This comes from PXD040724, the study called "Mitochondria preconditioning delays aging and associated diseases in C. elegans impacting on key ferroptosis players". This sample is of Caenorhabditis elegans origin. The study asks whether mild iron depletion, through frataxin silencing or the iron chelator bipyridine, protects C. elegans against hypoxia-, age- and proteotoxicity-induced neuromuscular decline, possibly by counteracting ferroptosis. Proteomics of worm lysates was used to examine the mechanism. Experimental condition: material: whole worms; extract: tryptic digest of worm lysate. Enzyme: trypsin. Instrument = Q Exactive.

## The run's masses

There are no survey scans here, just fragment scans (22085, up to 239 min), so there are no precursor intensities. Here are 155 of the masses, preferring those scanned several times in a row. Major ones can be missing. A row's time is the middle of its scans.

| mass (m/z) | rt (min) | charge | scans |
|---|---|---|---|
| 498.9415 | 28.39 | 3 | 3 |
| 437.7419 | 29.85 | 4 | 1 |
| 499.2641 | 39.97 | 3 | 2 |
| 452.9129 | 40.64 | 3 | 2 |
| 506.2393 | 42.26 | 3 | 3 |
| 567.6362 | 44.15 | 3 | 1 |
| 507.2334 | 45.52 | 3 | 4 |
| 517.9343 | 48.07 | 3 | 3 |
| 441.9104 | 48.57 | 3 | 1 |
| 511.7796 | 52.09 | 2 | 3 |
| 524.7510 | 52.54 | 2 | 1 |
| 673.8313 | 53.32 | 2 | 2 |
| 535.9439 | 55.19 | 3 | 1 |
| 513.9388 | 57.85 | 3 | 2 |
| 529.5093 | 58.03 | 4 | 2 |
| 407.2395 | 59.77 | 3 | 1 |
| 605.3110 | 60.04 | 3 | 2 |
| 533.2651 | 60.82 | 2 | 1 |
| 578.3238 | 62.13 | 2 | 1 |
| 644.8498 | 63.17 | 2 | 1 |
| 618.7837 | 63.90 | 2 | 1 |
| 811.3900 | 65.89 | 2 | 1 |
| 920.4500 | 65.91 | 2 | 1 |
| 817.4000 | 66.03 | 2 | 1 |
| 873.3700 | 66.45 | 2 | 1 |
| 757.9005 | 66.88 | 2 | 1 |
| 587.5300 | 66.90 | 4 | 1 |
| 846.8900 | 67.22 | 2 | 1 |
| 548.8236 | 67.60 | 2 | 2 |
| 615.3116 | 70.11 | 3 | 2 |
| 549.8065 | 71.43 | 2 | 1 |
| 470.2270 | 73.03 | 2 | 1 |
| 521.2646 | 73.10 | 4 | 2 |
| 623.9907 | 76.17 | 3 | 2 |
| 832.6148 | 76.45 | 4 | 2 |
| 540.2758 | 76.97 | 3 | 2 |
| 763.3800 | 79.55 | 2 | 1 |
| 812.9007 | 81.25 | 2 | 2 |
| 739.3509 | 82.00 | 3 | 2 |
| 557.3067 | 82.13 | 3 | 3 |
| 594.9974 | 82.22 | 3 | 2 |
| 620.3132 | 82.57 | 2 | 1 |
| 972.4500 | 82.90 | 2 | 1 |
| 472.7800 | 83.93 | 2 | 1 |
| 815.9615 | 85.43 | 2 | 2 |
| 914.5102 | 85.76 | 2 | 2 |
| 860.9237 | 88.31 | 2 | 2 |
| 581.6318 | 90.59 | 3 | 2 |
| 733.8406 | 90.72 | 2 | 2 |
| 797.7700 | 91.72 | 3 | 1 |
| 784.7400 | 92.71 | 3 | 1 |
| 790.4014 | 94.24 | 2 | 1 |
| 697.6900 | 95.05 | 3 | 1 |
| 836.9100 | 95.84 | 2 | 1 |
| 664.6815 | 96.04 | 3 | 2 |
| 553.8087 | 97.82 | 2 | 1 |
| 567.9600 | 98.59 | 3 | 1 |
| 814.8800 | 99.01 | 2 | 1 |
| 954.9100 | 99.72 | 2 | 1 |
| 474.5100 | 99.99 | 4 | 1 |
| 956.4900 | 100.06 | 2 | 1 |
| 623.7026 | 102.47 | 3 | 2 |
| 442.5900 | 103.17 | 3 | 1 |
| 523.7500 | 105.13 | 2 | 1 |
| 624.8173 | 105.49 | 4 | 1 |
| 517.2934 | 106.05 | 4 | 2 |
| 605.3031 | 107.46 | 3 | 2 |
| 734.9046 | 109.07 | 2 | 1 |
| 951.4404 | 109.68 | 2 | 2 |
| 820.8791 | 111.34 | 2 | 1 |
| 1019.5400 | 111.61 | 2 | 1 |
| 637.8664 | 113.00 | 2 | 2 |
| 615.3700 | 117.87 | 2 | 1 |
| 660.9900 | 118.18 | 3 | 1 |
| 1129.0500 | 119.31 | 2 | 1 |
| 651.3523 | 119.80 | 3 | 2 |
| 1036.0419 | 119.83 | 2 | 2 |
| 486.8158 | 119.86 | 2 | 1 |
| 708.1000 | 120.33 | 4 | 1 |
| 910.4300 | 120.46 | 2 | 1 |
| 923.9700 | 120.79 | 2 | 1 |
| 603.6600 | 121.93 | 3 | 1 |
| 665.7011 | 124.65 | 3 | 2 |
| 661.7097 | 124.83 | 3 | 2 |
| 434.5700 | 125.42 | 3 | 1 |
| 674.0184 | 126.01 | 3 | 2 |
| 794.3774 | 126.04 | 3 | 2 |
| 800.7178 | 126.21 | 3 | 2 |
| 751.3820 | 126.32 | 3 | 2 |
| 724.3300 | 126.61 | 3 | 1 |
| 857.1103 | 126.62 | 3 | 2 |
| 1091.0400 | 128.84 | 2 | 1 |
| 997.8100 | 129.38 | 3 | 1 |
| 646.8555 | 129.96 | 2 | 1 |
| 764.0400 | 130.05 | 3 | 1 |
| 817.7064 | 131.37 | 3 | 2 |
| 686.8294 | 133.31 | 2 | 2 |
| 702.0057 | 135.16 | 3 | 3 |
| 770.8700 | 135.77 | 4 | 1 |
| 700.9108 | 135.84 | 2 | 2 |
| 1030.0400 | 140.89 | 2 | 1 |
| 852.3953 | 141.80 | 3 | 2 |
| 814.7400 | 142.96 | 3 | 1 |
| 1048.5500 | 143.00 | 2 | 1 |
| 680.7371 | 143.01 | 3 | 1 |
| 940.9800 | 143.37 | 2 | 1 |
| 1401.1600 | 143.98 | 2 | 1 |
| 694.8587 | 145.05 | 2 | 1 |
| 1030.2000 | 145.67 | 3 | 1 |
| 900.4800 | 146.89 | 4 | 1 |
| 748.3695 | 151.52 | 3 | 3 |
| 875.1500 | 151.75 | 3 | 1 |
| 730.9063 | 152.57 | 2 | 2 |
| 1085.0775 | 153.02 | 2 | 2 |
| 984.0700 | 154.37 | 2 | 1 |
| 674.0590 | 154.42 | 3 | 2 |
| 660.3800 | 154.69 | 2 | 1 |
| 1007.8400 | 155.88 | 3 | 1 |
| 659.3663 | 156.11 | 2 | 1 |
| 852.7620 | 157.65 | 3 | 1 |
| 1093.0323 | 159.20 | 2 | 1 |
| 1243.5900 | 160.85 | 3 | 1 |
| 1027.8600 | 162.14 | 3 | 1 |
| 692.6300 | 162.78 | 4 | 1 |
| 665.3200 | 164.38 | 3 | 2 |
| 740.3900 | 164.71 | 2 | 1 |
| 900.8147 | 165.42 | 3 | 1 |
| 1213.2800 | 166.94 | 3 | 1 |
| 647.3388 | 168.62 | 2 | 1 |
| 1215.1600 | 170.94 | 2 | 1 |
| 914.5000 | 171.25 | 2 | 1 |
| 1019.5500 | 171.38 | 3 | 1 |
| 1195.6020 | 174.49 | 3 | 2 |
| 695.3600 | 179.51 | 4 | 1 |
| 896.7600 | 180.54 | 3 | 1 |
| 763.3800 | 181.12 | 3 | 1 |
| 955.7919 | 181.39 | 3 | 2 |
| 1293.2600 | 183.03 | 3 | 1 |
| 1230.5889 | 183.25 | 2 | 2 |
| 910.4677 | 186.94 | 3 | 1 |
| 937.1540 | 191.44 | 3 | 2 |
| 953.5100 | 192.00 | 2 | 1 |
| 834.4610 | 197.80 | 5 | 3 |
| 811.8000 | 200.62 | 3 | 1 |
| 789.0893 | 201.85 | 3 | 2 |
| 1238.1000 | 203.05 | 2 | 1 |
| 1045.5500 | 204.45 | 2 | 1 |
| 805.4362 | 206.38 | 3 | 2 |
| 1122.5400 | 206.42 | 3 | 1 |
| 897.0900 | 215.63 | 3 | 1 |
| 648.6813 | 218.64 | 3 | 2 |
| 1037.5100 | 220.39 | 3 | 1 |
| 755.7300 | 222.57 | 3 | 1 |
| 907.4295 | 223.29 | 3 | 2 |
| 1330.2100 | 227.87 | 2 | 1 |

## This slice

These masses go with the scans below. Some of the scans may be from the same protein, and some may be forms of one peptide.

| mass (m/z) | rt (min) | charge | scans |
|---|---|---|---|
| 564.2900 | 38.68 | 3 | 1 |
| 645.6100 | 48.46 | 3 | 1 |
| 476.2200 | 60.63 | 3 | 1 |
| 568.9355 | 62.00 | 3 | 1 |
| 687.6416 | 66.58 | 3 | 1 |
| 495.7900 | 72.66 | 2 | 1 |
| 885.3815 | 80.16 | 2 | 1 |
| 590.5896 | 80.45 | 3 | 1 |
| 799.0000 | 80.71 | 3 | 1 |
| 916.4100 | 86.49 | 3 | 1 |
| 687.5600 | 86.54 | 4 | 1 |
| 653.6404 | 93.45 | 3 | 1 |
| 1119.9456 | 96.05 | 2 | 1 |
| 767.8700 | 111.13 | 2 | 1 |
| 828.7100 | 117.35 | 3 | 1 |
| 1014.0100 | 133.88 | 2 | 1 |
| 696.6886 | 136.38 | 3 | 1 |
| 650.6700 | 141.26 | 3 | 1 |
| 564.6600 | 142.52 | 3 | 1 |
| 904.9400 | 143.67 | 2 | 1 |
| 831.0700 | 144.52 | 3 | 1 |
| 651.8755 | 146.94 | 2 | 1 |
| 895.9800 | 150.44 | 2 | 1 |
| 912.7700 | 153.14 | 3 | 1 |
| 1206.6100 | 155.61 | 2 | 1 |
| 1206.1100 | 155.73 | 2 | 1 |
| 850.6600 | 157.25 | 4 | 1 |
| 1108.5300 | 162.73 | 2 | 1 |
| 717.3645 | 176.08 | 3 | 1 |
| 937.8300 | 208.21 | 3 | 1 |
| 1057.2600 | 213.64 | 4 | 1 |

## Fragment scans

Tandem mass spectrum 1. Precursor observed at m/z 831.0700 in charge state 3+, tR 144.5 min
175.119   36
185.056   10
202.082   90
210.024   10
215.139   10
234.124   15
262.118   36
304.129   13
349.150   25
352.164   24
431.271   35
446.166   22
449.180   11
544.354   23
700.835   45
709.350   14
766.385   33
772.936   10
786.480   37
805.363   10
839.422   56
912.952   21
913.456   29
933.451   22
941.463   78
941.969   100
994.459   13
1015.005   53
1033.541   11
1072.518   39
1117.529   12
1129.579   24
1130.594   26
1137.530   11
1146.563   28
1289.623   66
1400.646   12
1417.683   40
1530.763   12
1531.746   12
Ranked matches:
1. SNFNFGFFLQC(cam)NNDELLQKR (very strong)
Protein: Ubiquitin carboxyl-terminal hydrolase 7 (math-33, Q7JKC3)
Fragment assignments: 175.12 (y1) | 185.06 (b2-NH3) | 202.08 (b2) | 234.12 (internal-NF-CO) | 262.12 (internal-NF) | 349.15 (b3) | 352.16 (internal-FGF) | 431.27 (y3) | 446.17 (b4-NH3) | 544.35 (y4) | 700.84 (y11-NH3 2+) | 709.35 (y11 2+) | 786.48 (y6) | 839.42 (y13 2+) | 912.95 (y14 2+) | 913.46 (y14 2+ iso1) | 941.46 (y15 2+) | 941.97 (y15 2+ iso1) | 1015.01 (y16 2+) | 1129.58 (y9) | 1289.62 (y10) | 1400.65 (y11-NH3) | 1417.68 (y11) | 1530.76 (y12)

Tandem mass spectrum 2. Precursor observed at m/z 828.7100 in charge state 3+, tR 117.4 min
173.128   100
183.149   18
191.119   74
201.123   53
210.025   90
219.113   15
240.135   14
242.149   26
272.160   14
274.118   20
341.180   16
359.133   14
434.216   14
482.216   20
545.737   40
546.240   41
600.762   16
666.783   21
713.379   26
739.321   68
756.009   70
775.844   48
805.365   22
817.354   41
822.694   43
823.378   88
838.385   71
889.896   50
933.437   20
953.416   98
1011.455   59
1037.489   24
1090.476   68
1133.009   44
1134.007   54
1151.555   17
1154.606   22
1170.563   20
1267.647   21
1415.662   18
Ranked matches:
1. AFGWDKLDAFNQHDVQEFC(cam)R selected as M+1 (very strong)
Protein: Ubiquitin carboxyl-terminal hydrolase 7 (math-33, Q7JKC3)
Fragment assignments: 191.12 (a2) | 219.11 (b2) | 359.13 (internal-GWD) | 482.22 (y3) | 545.74 (y8 2+) | 546.24 (y8 2+ iso1) | 600.76 (y9-H2O 2+) | 666.78 (y10 2+) | 739.32 (y5) | 775.84 (y12 2+) | 822.69 (precursor-NH3 3+) | 823.38 (b14 2+) | 838.39 (y6) | 889.90 (y14 2+) | 933.44 (b8) | 953.42 (y7) | 1011.46 (y16 2+) | 1090.48 (y8) | 1133.01 (y18 2+) | 1151.56 (b10)

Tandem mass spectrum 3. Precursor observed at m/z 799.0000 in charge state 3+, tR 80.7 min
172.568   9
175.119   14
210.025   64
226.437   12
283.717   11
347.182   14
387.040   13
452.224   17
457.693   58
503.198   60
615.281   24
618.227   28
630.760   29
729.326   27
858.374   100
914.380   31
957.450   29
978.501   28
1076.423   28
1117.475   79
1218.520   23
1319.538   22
Ranked matches:
1. RC(cam)ADDLNC(cam)ATTC(cam)VENYYNR (very strong)
Protein: lysozyme (ilys-5, Q19698)
Fragment assignments: 175.12 (y1) | 452.22 (y3) | 503.20 (b4) | 615.28 (y4) | 618.23 (b5) | 630.76 (b11-H2O 2+) | 729.33 (y5) | 858.37 (y6) | 957.45 (y7) | 1076.42 (b9) | 1117.48 (y8) | 1218.52 (y9)

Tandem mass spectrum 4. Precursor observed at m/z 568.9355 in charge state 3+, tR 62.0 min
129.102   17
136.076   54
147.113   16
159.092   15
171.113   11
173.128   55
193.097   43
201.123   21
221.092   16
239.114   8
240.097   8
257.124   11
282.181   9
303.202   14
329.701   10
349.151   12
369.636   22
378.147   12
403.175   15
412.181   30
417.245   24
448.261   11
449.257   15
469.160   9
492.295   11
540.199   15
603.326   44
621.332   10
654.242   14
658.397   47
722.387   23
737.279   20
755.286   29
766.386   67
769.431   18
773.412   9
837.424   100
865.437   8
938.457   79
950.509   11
Ranked matches:
1. GC(cam)HNANTLAYWNGVK (very strong)
Protein: lysozyme (ilys-5, Q19698)
Fragment assignments: 129.10 (y1-H2O) | 136.08 (imm. Y) | 147.11 (y1) | 159.09 (imm. W) | 303.20 (y3) | 369.64 (b7-NH3 2+) | 378.15 (b7 2+) | 417.25 (y4) | 469.16 (b4) | 540.20 (b5) | 603.33 (y5) | 654.24 (b6) | 737.28 (b7-H2O) | 755.29 (b7) | 766.39 (y6) | 837.42 (y7) | 950.51 (y8)

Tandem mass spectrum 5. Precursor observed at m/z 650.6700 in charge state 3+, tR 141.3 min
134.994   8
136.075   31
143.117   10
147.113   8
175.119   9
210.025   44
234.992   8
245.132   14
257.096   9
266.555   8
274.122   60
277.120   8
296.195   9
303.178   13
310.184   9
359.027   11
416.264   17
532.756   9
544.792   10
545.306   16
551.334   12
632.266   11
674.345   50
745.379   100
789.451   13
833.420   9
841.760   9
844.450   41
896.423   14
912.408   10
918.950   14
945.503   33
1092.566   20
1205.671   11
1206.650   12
Ranked matches:
1. IC(cam)LDDKLFTVAEEIGAR (very strong)
Protein: Ubiquitin carboxyl-terminal hydrolase 7 (math-33, Q7JKC3)
Fragment assignments: 175.12 (y1) | 274.12 (b2) | 303.18 (y3) | 416.26 (y4) | 545.31 (y5) | 674.35 (y6) | 745.38 (y7) | 844.45 (y8) | 918.95 (y16 2+) | 945.50 (y9) | 1092.57 (y10) | 1205.67 (y11)

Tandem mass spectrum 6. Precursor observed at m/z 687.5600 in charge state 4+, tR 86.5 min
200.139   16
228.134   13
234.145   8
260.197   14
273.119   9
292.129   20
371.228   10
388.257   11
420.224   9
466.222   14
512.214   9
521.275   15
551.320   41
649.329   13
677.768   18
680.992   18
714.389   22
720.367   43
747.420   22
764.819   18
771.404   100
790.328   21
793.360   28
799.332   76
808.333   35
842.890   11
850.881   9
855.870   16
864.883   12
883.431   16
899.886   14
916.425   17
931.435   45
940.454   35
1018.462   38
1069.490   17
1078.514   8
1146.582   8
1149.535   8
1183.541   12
Ranked matches:
1. ESGC(cam)KPIGC(cam)HMDVGSLSC(cam)GYYQIK selected as M+1 (strong)
Protein: lysozyme (ilys-5, Q19698)
Fragment assignments: 260.20 (y2) | 292.13 (internal-YQ) | 371.23 (y3-NH3) | 388.26 (y3) | 466.22 (y7 2+) | 512.21 (internal-GYYQ) | 551.32 (y4) | 677.77 (b12-H2O 2+) | 714.39 (y5) | 764.82 (b14 2+) | 771.40 (y6) | 799.33 (b15-H2O 2+) | 808.33 (b15 2+) | 855.87 (b16-H2O 2+) | 864.88 (b16 2+) | 899.89 (b17-NH3 2+) | 931.44 (y7) | 1018.46 (y8)

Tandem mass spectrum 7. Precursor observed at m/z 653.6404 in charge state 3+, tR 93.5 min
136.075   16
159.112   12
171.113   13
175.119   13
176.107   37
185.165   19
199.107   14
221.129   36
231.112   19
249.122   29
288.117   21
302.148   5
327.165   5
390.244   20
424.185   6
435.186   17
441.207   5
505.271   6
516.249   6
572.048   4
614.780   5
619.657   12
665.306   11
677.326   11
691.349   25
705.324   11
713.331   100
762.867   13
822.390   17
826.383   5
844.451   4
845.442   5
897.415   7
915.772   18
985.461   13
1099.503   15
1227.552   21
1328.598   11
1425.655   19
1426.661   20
Ranked matches:
1. FTADVPTGANYMWDSKR (very strong)
Protein: Ubiquitin carboxyl-terminal hydrolase 7 (math-33, Q7JKC3)
Fragment assignments: 136.08 (imm. Y) | 171.11 (internal-PT-CO) | 175.12 (y1) | 199.11 (internal-PT) | 221.13 (a2) | 231.11 (b2-H2O) | 249.12 (b2) | 288.12 (internal-TAD) | 302.15 (b3-H2O) | 327.17 (internal-PTGA) | 390.24 (y3) | 435.19 (b4) | 441.21 (internal-PTGAN) | 505.27 (y4) | 516.25 (b5-H2O) | 691.35 (y5) | 713.33 (y12 2+) | 762.87 (y13 2+) | 822.39 (y6) | 897.42 (y16-H2O 2+) | 985.46 (y7) | 1099.50 (y8) | 1227.55 (y10) | 1328.60 (y11) | 1425.66 (y12) | 1426.66 (y12 iso1)

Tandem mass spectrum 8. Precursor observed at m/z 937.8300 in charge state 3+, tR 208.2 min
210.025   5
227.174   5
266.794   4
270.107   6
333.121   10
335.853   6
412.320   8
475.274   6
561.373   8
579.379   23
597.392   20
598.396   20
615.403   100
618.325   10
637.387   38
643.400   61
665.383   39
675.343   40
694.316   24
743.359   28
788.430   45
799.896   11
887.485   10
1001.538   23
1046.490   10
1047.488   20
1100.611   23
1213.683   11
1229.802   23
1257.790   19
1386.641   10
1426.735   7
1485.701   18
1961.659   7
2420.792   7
Ranked matches:
1. TPWGFGVTEAPDGAVLIVNVIGGSLADR (strong)
Protein: PDZ and LIM domain protein Zasp (alp-1, G5EFL5)
Fragment assignments: 270.11 (internal-PDG) | 618.33 (y6) | 675.34 (y7) | 788.43 (y8) | 887.49 (y9) | 1001.54 (y10) | 1046.49 (b10) | 1100.61 (y11) | 1213.68 (y12) | 1386.64 (b14) | 1485.70 (b15)

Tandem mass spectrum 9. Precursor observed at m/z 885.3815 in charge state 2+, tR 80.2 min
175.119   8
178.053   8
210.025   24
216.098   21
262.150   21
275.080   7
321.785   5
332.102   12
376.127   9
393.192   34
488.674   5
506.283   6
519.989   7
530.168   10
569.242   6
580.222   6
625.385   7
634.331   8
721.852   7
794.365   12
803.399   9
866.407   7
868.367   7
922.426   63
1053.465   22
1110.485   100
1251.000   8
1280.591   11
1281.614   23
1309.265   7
Ranked matches:
1. SQC(cam)NGLGMGAC(cam)QIMSR (very strong)
Protein: lysozyme (ilys-5, Q19698)
Fragment assignments: 175.12 (y1) | 216.10 (b2) | 262.15 (y2) | 275.08 (internal-C(cam)N) | 332.10 (internal-C(cam)NG) | 376.13 (b3) | 393.19 (y3) | 530.17 (b5-NH3) | 634.33 (y5) | 794.37 (y6) | 922.43 (y8) | 1053.47 (y9) | 1110.49 (y10) | 1280.59 (y12)

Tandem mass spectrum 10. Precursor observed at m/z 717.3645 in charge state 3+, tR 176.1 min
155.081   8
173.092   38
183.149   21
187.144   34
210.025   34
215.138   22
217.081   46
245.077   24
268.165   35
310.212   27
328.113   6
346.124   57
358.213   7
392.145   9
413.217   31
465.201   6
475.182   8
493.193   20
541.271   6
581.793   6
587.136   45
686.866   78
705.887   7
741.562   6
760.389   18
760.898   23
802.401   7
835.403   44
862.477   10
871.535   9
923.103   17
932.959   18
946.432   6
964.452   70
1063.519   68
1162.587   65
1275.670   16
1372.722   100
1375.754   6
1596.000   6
Ranked matches:
1. ATITDEFPIVVEFFQHEK (very strong)
Protein: Fatty-acid and retinol-binding protein 1 (far-6, Q9XUB7)
Fragment assignments: 155.08 (b2-H2O) | 173.09 (b2) | 187.14 (internal-TI-CO) | 215.14 (internal-TI) | 217.08 (internal-TD) | 245.08 (internal-DE) | 268.17 (b3-H2O) | 310.21 (internal-PIV) | 328.11 (internal-TDE-H2O) | 346.12 (internal-TDE) | 358.21 (internal-FPI) | 392.15 (internal-DEF) | 413.22 (y3) | 493.19 (internal-TDEF) | 541.27 (y4) | 581.79 (y9 2+) | 686.87 (y11 2+) | 835.40 (y6) | 932.96 (y15 2+) | 946.43 (y7-H2O) | 964.45 (y7) | 1063.52 (y8) | 1162.59 (y9) | 1275.67 (y10) | 1372.72 (y11)

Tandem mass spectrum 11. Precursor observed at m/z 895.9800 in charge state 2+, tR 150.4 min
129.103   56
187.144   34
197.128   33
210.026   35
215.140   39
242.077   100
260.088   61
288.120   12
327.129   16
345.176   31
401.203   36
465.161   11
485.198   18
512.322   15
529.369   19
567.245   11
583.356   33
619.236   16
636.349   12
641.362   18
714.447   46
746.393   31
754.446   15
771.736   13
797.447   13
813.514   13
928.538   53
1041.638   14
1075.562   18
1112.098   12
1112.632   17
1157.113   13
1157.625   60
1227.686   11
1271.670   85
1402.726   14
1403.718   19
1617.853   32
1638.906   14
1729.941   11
Ranked matches:
1. LTADYDALDVANKIGVI (very strong)
Protein: Large ribosomal subunit protein uL23A (rpl-23A.1, P48162)
Fragment assignments: 187.14 (a2) | 197.13 (b2-H2O) | 215.14 (b2) | 288.12 (internal-TAD) | 401.20 (b4) | 465.16 (internal-ADYD) | 512.32 (y10-H2O 2+) | 529.37 (y5) | 714.45 (y7) | 813.51 (y8) | 928.54 (y9) | 1041.64 (y10) | 1227.69 (y12)

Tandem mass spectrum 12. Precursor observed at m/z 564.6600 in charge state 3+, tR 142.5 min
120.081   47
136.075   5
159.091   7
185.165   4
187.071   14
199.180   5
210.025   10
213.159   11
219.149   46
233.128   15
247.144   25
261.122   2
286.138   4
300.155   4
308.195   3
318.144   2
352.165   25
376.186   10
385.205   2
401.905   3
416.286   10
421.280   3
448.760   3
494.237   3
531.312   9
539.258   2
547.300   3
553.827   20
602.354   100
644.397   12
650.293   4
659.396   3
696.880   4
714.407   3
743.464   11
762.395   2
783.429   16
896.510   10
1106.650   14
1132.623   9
Ranked matches:
1. FVELPPILHVQLMR (very strong)
Protein: Ubiquitin carboxyl-terminal hydrolase 7 (math-33, Q7JKC3)
Fragment assignments: 120.08 (imm. F) | 219.15 (a2) | 247.14 (b2) | 308.20 (internal-LPP) | 376.19 (b3) | 421.28 (internal-LPPI) | 448.76 (y7 2+) | 547.30 (y4) | 553.83 (y9 2+) | 602.35 (y10 2+) | 714.41 (y12-H2O 2+) | 783.43 (y6) | 896.51 (y7) | 1106.65 (y9)

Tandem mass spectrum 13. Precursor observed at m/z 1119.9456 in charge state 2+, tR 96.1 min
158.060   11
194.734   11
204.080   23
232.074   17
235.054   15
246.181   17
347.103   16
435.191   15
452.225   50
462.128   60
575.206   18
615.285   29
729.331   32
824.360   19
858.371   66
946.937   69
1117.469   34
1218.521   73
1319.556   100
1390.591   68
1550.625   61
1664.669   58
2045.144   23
Compared with scan 3, the neutral mass is about 156.10 Da lighter. The peaks in common include that scan's y3, y4, y5, y6, y8 and y9. Moved by the same mass: scan 3's b4 to 347.10 (b3 here), b5 to 462.13 (b4 here).
Ranked matches:
1. C(cam)ADDLNC(cam)ATTC(cam)VENYYNR (very strong)
Protein: lysozyme (ilys-5, Q19698)
Fragment assignments: 204.08 (a2) | 232.07 (b2) | 347.10 (b3) | 435.19 (y3-NH3) | 452.23 (y3) | 462.13 (b4) | 575.21 (b5) | 615.29 (y4) | 729.33 (y5) | 858.37 (y6) | 1117.47 (y8) | 1218.52 (y9) | 1319.56 (y10) | 1390.59 (y11) | 1550.63 (y12) | 1664.67 (y13)

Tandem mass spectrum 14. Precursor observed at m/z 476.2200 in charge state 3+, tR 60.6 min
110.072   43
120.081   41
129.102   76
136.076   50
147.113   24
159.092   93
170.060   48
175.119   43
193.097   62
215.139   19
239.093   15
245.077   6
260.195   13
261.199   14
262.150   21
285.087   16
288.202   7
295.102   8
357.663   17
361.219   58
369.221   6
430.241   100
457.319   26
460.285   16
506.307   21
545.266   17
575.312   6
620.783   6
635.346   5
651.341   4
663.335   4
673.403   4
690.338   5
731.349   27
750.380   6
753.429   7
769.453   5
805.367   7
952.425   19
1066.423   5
Ranked matches:
1. WC(cam)KFDDDVVSR (very strong)
Protein: Ubiquitin carboxyl-terminal hydrolase 7 (math-33, Q7JKC3)
Fragment assignments: 120.08 (imm. F) | 159.09 (imm. W) | 175.12 (y1) | 262.15 (y2) | 361.22 (y3) | 460.29 (y4) | 575.31 (y5) | 620.78 (y10 2+) | 690.34 (y6) | 805.37 (y7) | 952.43 (y8) | 1066.42 (b8)

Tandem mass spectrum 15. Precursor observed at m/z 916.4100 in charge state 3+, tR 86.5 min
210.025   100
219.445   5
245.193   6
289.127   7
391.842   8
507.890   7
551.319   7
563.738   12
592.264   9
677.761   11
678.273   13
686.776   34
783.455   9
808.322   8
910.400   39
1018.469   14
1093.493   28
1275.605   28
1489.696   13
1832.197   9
Ranked matches:
1. ESGC(cam)KPIGC(cam)HMDVGSLSC(cam)GYYQIK selected as M+1 (strong)
Protein: lysozyme (ilys-5, Q19698)
Fragment assignments: 551.32 (y4) | 563.74 (b10 2+) | 686.78 (b12 2+) | 910.40 (precursor-NH3 3+) | 1018.47 (y8) | 1275.61 (y11) | 1489.70 (y13)

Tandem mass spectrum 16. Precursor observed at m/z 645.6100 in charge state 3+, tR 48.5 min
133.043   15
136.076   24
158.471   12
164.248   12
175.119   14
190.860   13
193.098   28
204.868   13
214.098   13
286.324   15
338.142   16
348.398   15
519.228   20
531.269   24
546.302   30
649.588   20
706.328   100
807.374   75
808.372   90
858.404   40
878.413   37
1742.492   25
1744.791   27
Ranked matches:
1. NLHGDC(cam)LSC(cam)ATC(cam)GNSLR (strong)
Protein: PDZ and LIM domain protein Zasp (alp-1, G5EFL5)
Fragment assignments: 133.04 (imm. C(cam)) | 175.12 (y1) | 519.23 (b5-H2O) | 546.30 (y5) | 706.33 (y6) | 807.37 (y7) | 878.41 (y8)

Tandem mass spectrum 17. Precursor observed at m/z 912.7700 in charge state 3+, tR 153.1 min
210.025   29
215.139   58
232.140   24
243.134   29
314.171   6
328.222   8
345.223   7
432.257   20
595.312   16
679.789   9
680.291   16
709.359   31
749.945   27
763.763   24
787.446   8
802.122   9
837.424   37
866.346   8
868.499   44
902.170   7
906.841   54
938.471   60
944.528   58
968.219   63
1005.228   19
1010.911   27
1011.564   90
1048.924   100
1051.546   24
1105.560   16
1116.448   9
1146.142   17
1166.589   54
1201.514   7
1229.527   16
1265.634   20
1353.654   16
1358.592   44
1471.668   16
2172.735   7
Ranked matches:
1. YYMEHAASYLELVDLTQNYSIGR (very strong)
Protein: Ubiquitin carboxyl-terminal hydrolase 7 (math-33, Q7JKC3)
Fragment assignments: 232.14 (y2) | 345.22 (y3) | 432.26 (y4) | 595.31 (y5) | 679.79 (b11 2+) | 709.36 (y6) | 837.42 (y7) | 866.35 (b7) | 938.47 (y8) | 1051.55 (y9) | 1116.45 (b9) | 1166.59 (y10) | 1229.53 (b10) | 1265.63 (y11) | 1358.59 (b11) | 1471.67 (b12)

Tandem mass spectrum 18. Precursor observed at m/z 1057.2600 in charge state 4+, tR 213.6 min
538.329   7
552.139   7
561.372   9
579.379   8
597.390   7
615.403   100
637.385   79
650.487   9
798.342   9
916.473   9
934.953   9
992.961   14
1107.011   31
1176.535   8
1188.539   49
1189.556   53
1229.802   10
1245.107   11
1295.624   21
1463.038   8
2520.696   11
Ranked matches:
1. TDTRLDTLLSQDFETIYVEFSNNIERPLC(cam)EYDTAR selected as M+1 (weak)
Protein: Ubiquitin carboxyl-terminal hydrolase 7 (math-33, Q7JKC3), if the peptide is right
Fragment assignments: 916.47 (b8) | 992.96 (y16 2+) | 1107.01 (y18 2+) | 1188.54 (y19 2+) | 1245.11 (y20 2+) | 1295.62 (y21 2+)

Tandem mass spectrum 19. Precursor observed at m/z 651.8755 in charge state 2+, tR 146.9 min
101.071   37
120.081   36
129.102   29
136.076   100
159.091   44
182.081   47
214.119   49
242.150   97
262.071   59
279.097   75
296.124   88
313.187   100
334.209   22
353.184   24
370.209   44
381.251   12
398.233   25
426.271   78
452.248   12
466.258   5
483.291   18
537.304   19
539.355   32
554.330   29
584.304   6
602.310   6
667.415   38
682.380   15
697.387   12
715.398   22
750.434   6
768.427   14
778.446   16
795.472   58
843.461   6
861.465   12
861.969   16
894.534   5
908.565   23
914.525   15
Ranked matches:
1. IQAIIQQIVNY (very strong)
Protein: Fatty-acid and retinol-binding protein 1 (far-6, Q9XUB7)
Fragment assignments: 101.07 (imm. Q) | 136.08 (imm. Y) | 182.08 (y1) | 214.12 (internal-VN) | 242.15 (b2) | 279.10 (y2-NH3) | 296.12 (y2) | 313.19 (b3) | 370.21 (internal-IQQ) | 426.27 (b4) | 483.29 (internal-IIQQ) | 539.36 (b5) | 667.42 (b6) | 778.45 (b7-NH3) | 795.47 (b7)

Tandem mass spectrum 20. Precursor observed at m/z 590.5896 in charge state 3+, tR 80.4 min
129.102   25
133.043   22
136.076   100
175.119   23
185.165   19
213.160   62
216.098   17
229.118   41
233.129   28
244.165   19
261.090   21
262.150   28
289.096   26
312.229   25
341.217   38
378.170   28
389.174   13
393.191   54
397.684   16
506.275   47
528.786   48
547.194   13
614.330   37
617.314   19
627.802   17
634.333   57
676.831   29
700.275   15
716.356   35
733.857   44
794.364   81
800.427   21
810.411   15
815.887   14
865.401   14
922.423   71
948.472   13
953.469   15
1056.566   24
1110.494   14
Same neutral mass as scan 9, in a different charge state and at about the same time. Shared peaks include scan 9's b2, y1, y2, y3, y5, y6, y8 and y10.
Ranked matches:
1. SQC(cam)NGLGMGAC(cam)QIMSR (very strong)
Protein: lysozyme (ilys-5, Q19698)
Fragment assignments: 133.04 (imm. C(cam)) | 175.12 (y1) | 216.10 (b2) | 262.15 (y2) | 289.10 (internal-GAC(cam)) | 389.17 (y6-NH3 2+) | 393.19 (y3) | 397.68 (y6 2+) | 506.28 (y4) | 547.19 (b5) | 634.33 (y5) | 700.28 (b7-NH3) | 794.36 (y6) | 865.40 (y7) | 922.42 (y8) | 1110.49 (y10)

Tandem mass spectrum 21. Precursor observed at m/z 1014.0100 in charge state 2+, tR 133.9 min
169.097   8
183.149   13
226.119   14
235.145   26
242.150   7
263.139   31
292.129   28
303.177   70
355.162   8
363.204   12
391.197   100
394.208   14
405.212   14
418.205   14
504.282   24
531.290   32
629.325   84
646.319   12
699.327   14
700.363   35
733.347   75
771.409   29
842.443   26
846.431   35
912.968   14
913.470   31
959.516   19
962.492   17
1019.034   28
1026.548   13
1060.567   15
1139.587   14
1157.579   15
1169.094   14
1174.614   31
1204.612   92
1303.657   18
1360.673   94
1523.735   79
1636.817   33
Ranked matches:
1. VYQIYGENTLISDLDQR (very strong)
Protein: Ubiquitin carboxyl-terminal hydrolase 7 (math-33, Q7JKC3)
Fragment assignments: 235.15 (a2) | 242.15 (internal-QI) | 263.14 (b2) | 292.13 (internal-YQ) | 303.18 (y2) | 363.20 (a3) | 391.20 (b3) | 405.21 (internal-YQI) | 418.21 (y3) | 504.28 (b4) | 531.29 (y4) | 646.32 (y5) | 733.35 (y6) | 846.43 (y7) | 959.52 (y8) | 1060.57 (y9) | 1157.58 (y10-NH3) | 1174.61 (y10) | 1303.66 (y11) | 1360.67 (y12) | 1523.74 (y13) | 1636.82 (y14)

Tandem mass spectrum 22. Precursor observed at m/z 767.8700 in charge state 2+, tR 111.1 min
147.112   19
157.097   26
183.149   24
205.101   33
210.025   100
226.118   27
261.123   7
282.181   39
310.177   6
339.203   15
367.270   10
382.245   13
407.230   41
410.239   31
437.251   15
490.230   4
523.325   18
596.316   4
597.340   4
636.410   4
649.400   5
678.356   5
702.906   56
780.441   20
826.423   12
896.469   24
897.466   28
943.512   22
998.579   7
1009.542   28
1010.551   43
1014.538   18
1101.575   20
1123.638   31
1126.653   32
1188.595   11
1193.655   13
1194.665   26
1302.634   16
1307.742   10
Ranked matches:
1. TMNSSAYMLVYVR (very strong)
Protein: Ubiquitin carboxyl-terminal hydrolase 7 (math-33, Q7JKC3)
Fragment assignments: 205.10 (a2) | 437.25 (y3) | 649.40 (y5) | 780.44 (y6) | 943.51 (y7) | 1014.54 (y8) | 1101.58 (y9) | 1188.60 (y10) | 1302.63 (y11)
Likely co-fragmented peptide: GAPLAIIAFRDPYK, charge 2, m/z 766.43; its peaks: 147.11 (y1) | 226.12 (b3) | 310.18 (y2) | 339.20 (b4) | 407.23 (y3) | 410.24 (b5) | 523.33 (b6) | 678.36 (y5) | 1009.54 (y8) | 1193.66 (y10)

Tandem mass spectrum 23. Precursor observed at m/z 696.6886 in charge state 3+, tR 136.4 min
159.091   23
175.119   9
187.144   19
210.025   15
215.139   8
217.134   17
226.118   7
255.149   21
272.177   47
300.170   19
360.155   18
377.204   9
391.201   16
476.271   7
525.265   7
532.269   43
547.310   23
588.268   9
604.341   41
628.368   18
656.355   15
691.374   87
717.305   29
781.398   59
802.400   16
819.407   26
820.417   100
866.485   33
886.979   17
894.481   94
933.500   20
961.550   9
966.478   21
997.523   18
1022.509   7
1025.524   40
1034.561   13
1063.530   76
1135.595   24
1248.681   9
Ranked matches:
1. YRVQYAIMPFDIDEISK (strong)
Protein: Ubiquitin carboxyl-terminal hydrolase 7 (math-33, Q7JKC3)
Fragment assignments: 360.16 (internal-PFD) | 391.20 (b6 2+) | 476.27 (y4) | 532.27 (y9 2+) | 588.27 (internal-PFDID) | 717.31 (internal-PFDIDE) | 781.40 (b6) | 819.41 (y7) | 866.49 (a7) | 894.48 (b7) | 966.48 (y8) | 997.52 (a8) | 1025.52 (b8) | 1063.53 (y9)
Likely co-fragmented peptide: WLEGDKLITTLESGSVVSR, charge 3, m/z 697.37; its peaks: 175.12 (y1) | 300.17 (b2) | 604.34 (y6) | 691.37 (y7) | 820.42 (y8) | 933.50 (y9) | 1135.60 (y11) | 1248.68 (y12)

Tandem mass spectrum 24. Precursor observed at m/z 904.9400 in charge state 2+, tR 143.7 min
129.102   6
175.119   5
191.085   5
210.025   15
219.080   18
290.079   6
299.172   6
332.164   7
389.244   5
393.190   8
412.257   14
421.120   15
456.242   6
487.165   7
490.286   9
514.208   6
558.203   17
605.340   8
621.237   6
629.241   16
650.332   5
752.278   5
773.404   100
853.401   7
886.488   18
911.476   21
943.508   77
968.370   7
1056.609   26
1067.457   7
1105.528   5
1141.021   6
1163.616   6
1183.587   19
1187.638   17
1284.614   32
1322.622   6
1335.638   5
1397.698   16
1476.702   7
Ranked matches:
1. SMLC(cam)EMIGLPADTELK selected as M+1 (very strong)
Protein: Ubiquitin carboxyl-terminal hydrolase 7 (math-33, Q7JKC3)
Fragment assignments: 129.10 (y1-H2O) | 191.09 (a2) | 219.08 (b2) | 290.08 (internal-C(cam)E) | 332.16 (b3) | 389.24 (y3) | 421.12 (internal-C(cam)EM) | 490.29 (y4) | 621.24 (b5) | 650.33 (y12-NH3 2+) | 752.28 (b6) | 773.40 (y7) | 886.49 (y8) | 943.51 (y9) | 1187.64 (y11) | 1476.70 (y13)

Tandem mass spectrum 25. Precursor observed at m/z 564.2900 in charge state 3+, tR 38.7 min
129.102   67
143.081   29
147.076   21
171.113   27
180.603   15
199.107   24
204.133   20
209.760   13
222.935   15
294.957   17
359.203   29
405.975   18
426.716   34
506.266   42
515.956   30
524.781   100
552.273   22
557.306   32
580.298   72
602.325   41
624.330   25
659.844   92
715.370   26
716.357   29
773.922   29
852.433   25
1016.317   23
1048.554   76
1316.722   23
Ranked matches:
1. SSPTAAQPVHIQDSPR (strong)
Protein: PDZ and LIM domain protein Zasp (alp-1, G5EFL5)
Fragment assignments: 143.08 (internal-AA) | 147.08 (a2) | 171.11 (internal-PT-CO) | 199.11 (internal-PT) | 359.20 (y3) | 426.72 (y7 2+) | 506.27 (y14 3+) | 524.78 (y9 2+) | 580.30 (y10-NH3 2+) | 624.33 (y11 2+) | 659.84 (y12 2+) | 715.37 (y6) | 852.43 (y7) | 1048.55 (y9)

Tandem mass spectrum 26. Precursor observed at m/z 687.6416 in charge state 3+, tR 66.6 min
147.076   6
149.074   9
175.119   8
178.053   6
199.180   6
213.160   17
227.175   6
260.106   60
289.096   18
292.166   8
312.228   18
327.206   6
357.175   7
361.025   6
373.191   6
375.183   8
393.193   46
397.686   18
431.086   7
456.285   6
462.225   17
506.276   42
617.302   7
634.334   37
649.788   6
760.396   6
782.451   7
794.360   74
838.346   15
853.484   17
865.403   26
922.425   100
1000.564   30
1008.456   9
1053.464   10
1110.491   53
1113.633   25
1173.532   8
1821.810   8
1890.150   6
Compared with scan 9, the neutral mass is about 291.15 Da heavier. Shared peaks include scan 9's y1, y3, y5, y6, y8, y9 and y10.
Ranked matches:
1. YKSQC(cam)NGLGMGAC(cam)QIMSR (very strong)
Protein: lysozyme (ilys-5, Q19698)
Fragment assignments: 175.12 (y1) | 260.11 (internal-MGA) | 289.10 (internal-QC(cam)) | 292.17 (b2) | 373.19 (internal-QIM) | 375.18 (y3-H2O) | 393.19 (y3) | 397.69 (y6 2+) | 506.28 (y4) | 617.30 (y5-NH3) | 634.33 (y5) | 794.36 (y6) | 838.35 (b7) | 865.40 (y7) | 922.43 (y8) | 1008.46 (b9) | 1053.46 (y9) | 1110.49 (y10)

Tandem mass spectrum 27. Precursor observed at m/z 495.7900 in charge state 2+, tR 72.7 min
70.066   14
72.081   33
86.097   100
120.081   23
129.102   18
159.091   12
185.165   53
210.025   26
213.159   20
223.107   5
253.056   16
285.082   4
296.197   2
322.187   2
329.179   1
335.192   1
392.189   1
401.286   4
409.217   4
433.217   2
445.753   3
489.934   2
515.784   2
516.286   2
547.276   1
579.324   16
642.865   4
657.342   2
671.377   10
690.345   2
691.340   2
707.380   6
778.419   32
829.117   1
Ranked matches:
1. VIAQGLSFR (very strong)
Protein: Fatty-acid and retinol-binding protein 1 (far-6, Q9XUB7)
Fragment assignments: 72.08 (imm. V) | 86.10 (imm. L/I) | 120.08 (imm. F) | 185.17 (a2) | 213.16 (b2) | 322.19 (y2) | 392.19 (y3-NH3) | 409.22 (y3) | 579.32 (y5) | 707.38 (y6) | 778.42 (y7)

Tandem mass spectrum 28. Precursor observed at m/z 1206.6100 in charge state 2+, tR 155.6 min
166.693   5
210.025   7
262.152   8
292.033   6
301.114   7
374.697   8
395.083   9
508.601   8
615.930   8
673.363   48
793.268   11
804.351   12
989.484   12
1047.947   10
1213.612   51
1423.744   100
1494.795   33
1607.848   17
Ranked matches:
1. DNAIDQFLAPIPDSQIPQSVSR selected as M+1 (strong)
Protein: Ubiquitin carboxyl-terminal hydrolase 7 (math-33, Q7JKC3)
Fragment assignments: 262.15 (y2) | 301.11 (b3) | 673.36 (y6) | 804.35 (b7) | 1213.61 (y11) | 1423.74 (y13) | 1494.80 (y14) | 1607.85 (y15)

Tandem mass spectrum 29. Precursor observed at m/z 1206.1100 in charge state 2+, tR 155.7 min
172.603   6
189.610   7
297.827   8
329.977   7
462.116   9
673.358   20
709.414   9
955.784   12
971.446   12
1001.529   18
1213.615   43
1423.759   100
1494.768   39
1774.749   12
Ranked matches:
1. DNAIDQFLAPIPDSQIPQSVSR (weak)
Protein: Ubiquitin carboxyl-terminal hydrolase 7 (math-33, Q7JKC3), if the peptide is right
Fragment assignments: 673.36 (y6) | 971.45 (b9-NH3) | 1001.53 (y9) | 1213.62 (y11) | 1423.76 (y13) | 1494.77 (y14)

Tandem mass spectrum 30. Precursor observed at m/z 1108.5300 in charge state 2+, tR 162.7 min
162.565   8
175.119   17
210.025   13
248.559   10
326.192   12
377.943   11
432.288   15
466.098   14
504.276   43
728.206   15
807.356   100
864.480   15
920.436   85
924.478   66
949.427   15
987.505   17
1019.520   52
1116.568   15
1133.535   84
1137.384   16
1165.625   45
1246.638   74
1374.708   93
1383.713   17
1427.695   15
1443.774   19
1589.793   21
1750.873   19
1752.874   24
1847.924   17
Ranked matches:
1. TESFYDVQLNVLGMDSLER (strong)
Protein: Ubiquitin carboxyl-terminal hydrolase 7 (math-33, Q7JKC3)
Fragment assignments: 175.12 (y1) | 504.28 (y4) | 807.36 (y7) | 920.44 (y8) | 1019.52 (y9) | 1246.64 (y11) | 1374.71 (y12)

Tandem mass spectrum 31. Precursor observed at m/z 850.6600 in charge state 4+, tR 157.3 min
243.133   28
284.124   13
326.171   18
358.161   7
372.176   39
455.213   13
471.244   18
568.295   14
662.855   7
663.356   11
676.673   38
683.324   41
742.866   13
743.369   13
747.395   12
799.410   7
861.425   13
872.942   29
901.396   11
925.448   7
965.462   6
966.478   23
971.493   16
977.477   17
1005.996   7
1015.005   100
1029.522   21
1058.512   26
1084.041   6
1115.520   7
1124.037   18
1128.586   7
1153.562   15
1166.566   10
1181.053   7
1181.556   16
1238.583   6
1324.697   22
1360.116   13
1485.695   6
Ranked matches: no reliable match

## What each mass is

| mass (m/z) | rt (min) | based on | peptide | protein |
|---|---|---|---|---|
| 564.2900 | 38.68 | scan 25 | SSPTAAQPVHIQDSPR | alp-1 |
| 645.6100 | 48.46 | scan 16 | NLHGDC(cam)LSC(cam)ATC(cam)GNSLR | alp-1 |
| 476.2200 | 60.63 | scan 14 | WC(cam)KFDDDVVSR | math-33 |
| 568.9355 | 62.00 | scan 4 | GC(cam)HNANTLAYWNGVK | ilys-5 |
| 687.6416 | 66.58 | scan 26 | YKSQC(cam)NGLGMGAC(cam)QIMSR | ilys-5 |
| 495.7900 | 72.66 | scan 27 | VIAQGLSFR | far-6 |
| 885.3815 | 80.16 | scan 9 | SQC(cam)NGLGMGAC(cam)QIMSR | ilys-5 |
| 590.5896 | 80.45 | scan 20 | SQC(cam)NGLGMGAC(cam)QIMSR | ilys-5 |
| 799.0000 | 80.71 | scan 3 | RC(cam)ADDLNC(cam)ATTC(cam)VENYYNR | ilys-5 |
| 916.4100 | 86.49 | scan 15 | ESGC(cam)KPIGC(cam)HMDVGSLSC(cam)GYYQIK selected as M+1 | ilys-5 |
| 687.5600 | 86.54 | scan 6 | ESGC(cam)KPIGC(cam)HMDVGSLSC(cam)GYYQIK selected as M+1 | ilys-5 |
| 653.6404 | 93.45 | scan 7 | FTADVPTGANYMWDSKR | math-33 |
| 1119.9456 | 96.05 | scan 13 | C(cam)ADDLNC(cam)ATTC(cam)VENYYNR | ilys-5 |
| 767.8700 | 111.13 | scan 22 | TMNSSAYMLVYVR | math-33 |
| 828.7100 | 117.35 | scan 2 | AFGWDKLDAFNQHDVQEFC(cam)R selected as M+1 | math-33 |
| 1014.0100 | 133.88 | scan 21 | VYQIYGENTLISDLDQR | math-33 |
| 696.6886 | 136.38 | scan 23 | YRVQYAIMPFDIDEISK | math-33 |
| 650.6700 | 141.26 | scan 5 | IC(cam)LDDKLFTVAEEIGAR | math-33 |
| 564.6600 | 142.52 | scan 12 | FVELPPILHVQLMR | math-33 |
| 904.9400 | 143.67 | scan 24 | SMLC(cam)EMIGLPADTELK selected as M+1 | math-33 |
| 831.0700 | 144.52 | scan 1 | SNFNFGFFLQC(cam)NNDELLQKR | math-33 |
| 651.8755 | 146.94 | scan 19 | IQAIIQQIVNY | far-6 |
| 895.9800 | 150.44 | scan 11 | LTADYDALDVANKIGVI | rpl-23A.1 |
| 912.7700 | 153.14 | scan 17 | YYMEHAASYLELVDLTQNYSIGR | math-33 |
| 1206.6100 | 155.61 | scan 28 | DNAIDQFLAPIPDSQIPQSVSR selected as M+1 | math-33 |
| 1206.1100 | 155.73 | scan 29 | DNAIDQFLAPIPDSQIPQSVSR (uncertain) | math-33, if the peptide is right |
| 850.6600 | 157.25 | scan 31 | unknown | - |
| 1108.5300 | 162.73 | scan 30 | TESFYDVQLNVLGMDSLER | math-33 |
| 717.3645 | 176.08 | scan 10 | ATITDEFPIVVEFFQHEK | far-6 |
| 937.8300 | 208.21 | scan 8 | TPWGFGVTEAPDGAVLIVNVIGGSLADR | alp-1 |
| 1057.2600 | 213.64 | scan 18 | TDTRLDTLLSQDFETIYVEFSNNIERPLC(cam)EYDTAR selected as M+1 (uncertain) | math-33, if the peptide is right |

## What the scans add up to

- Scans 1, 2, 5, 7, 12, 14, 17, 21, 22, 23, 24, 28 and 30: 13 peptides of Ubiquitin carboxyl-terminal hydrolase 7 (math-33, Q7JKC3). These scans cover residues 87-106, 172-188, 261-280, 323-341, 374-387, 464-474, 490-524, 734-772, 832-848, 896-912 and 977-993 of its 1135 residues. Scans 18 and 29 may belong here too.
- Scans 3, 4, 6, 9, 13, 15, 20 and 26: 6 peptides of lysozyme (ilys-5, Q19698). These scans cover residues 28-51, 75-111 and 119-133 of its 139 residues.
- Scans 8, 16 and 25: 3 peptides of PDZ and LIM domain protein Zasp (alp-1, G5EFL5). These scans cover residues 15-42, 238-254 and 290-305 of its 1424 residues.
- Scans 10, 19 and 27: 3 peptides of Fatty-acid and retinol-binding protein 1 (far-6, Q9XUB7). These scans cover residues 114-122 and 156-184 of its 184 residues.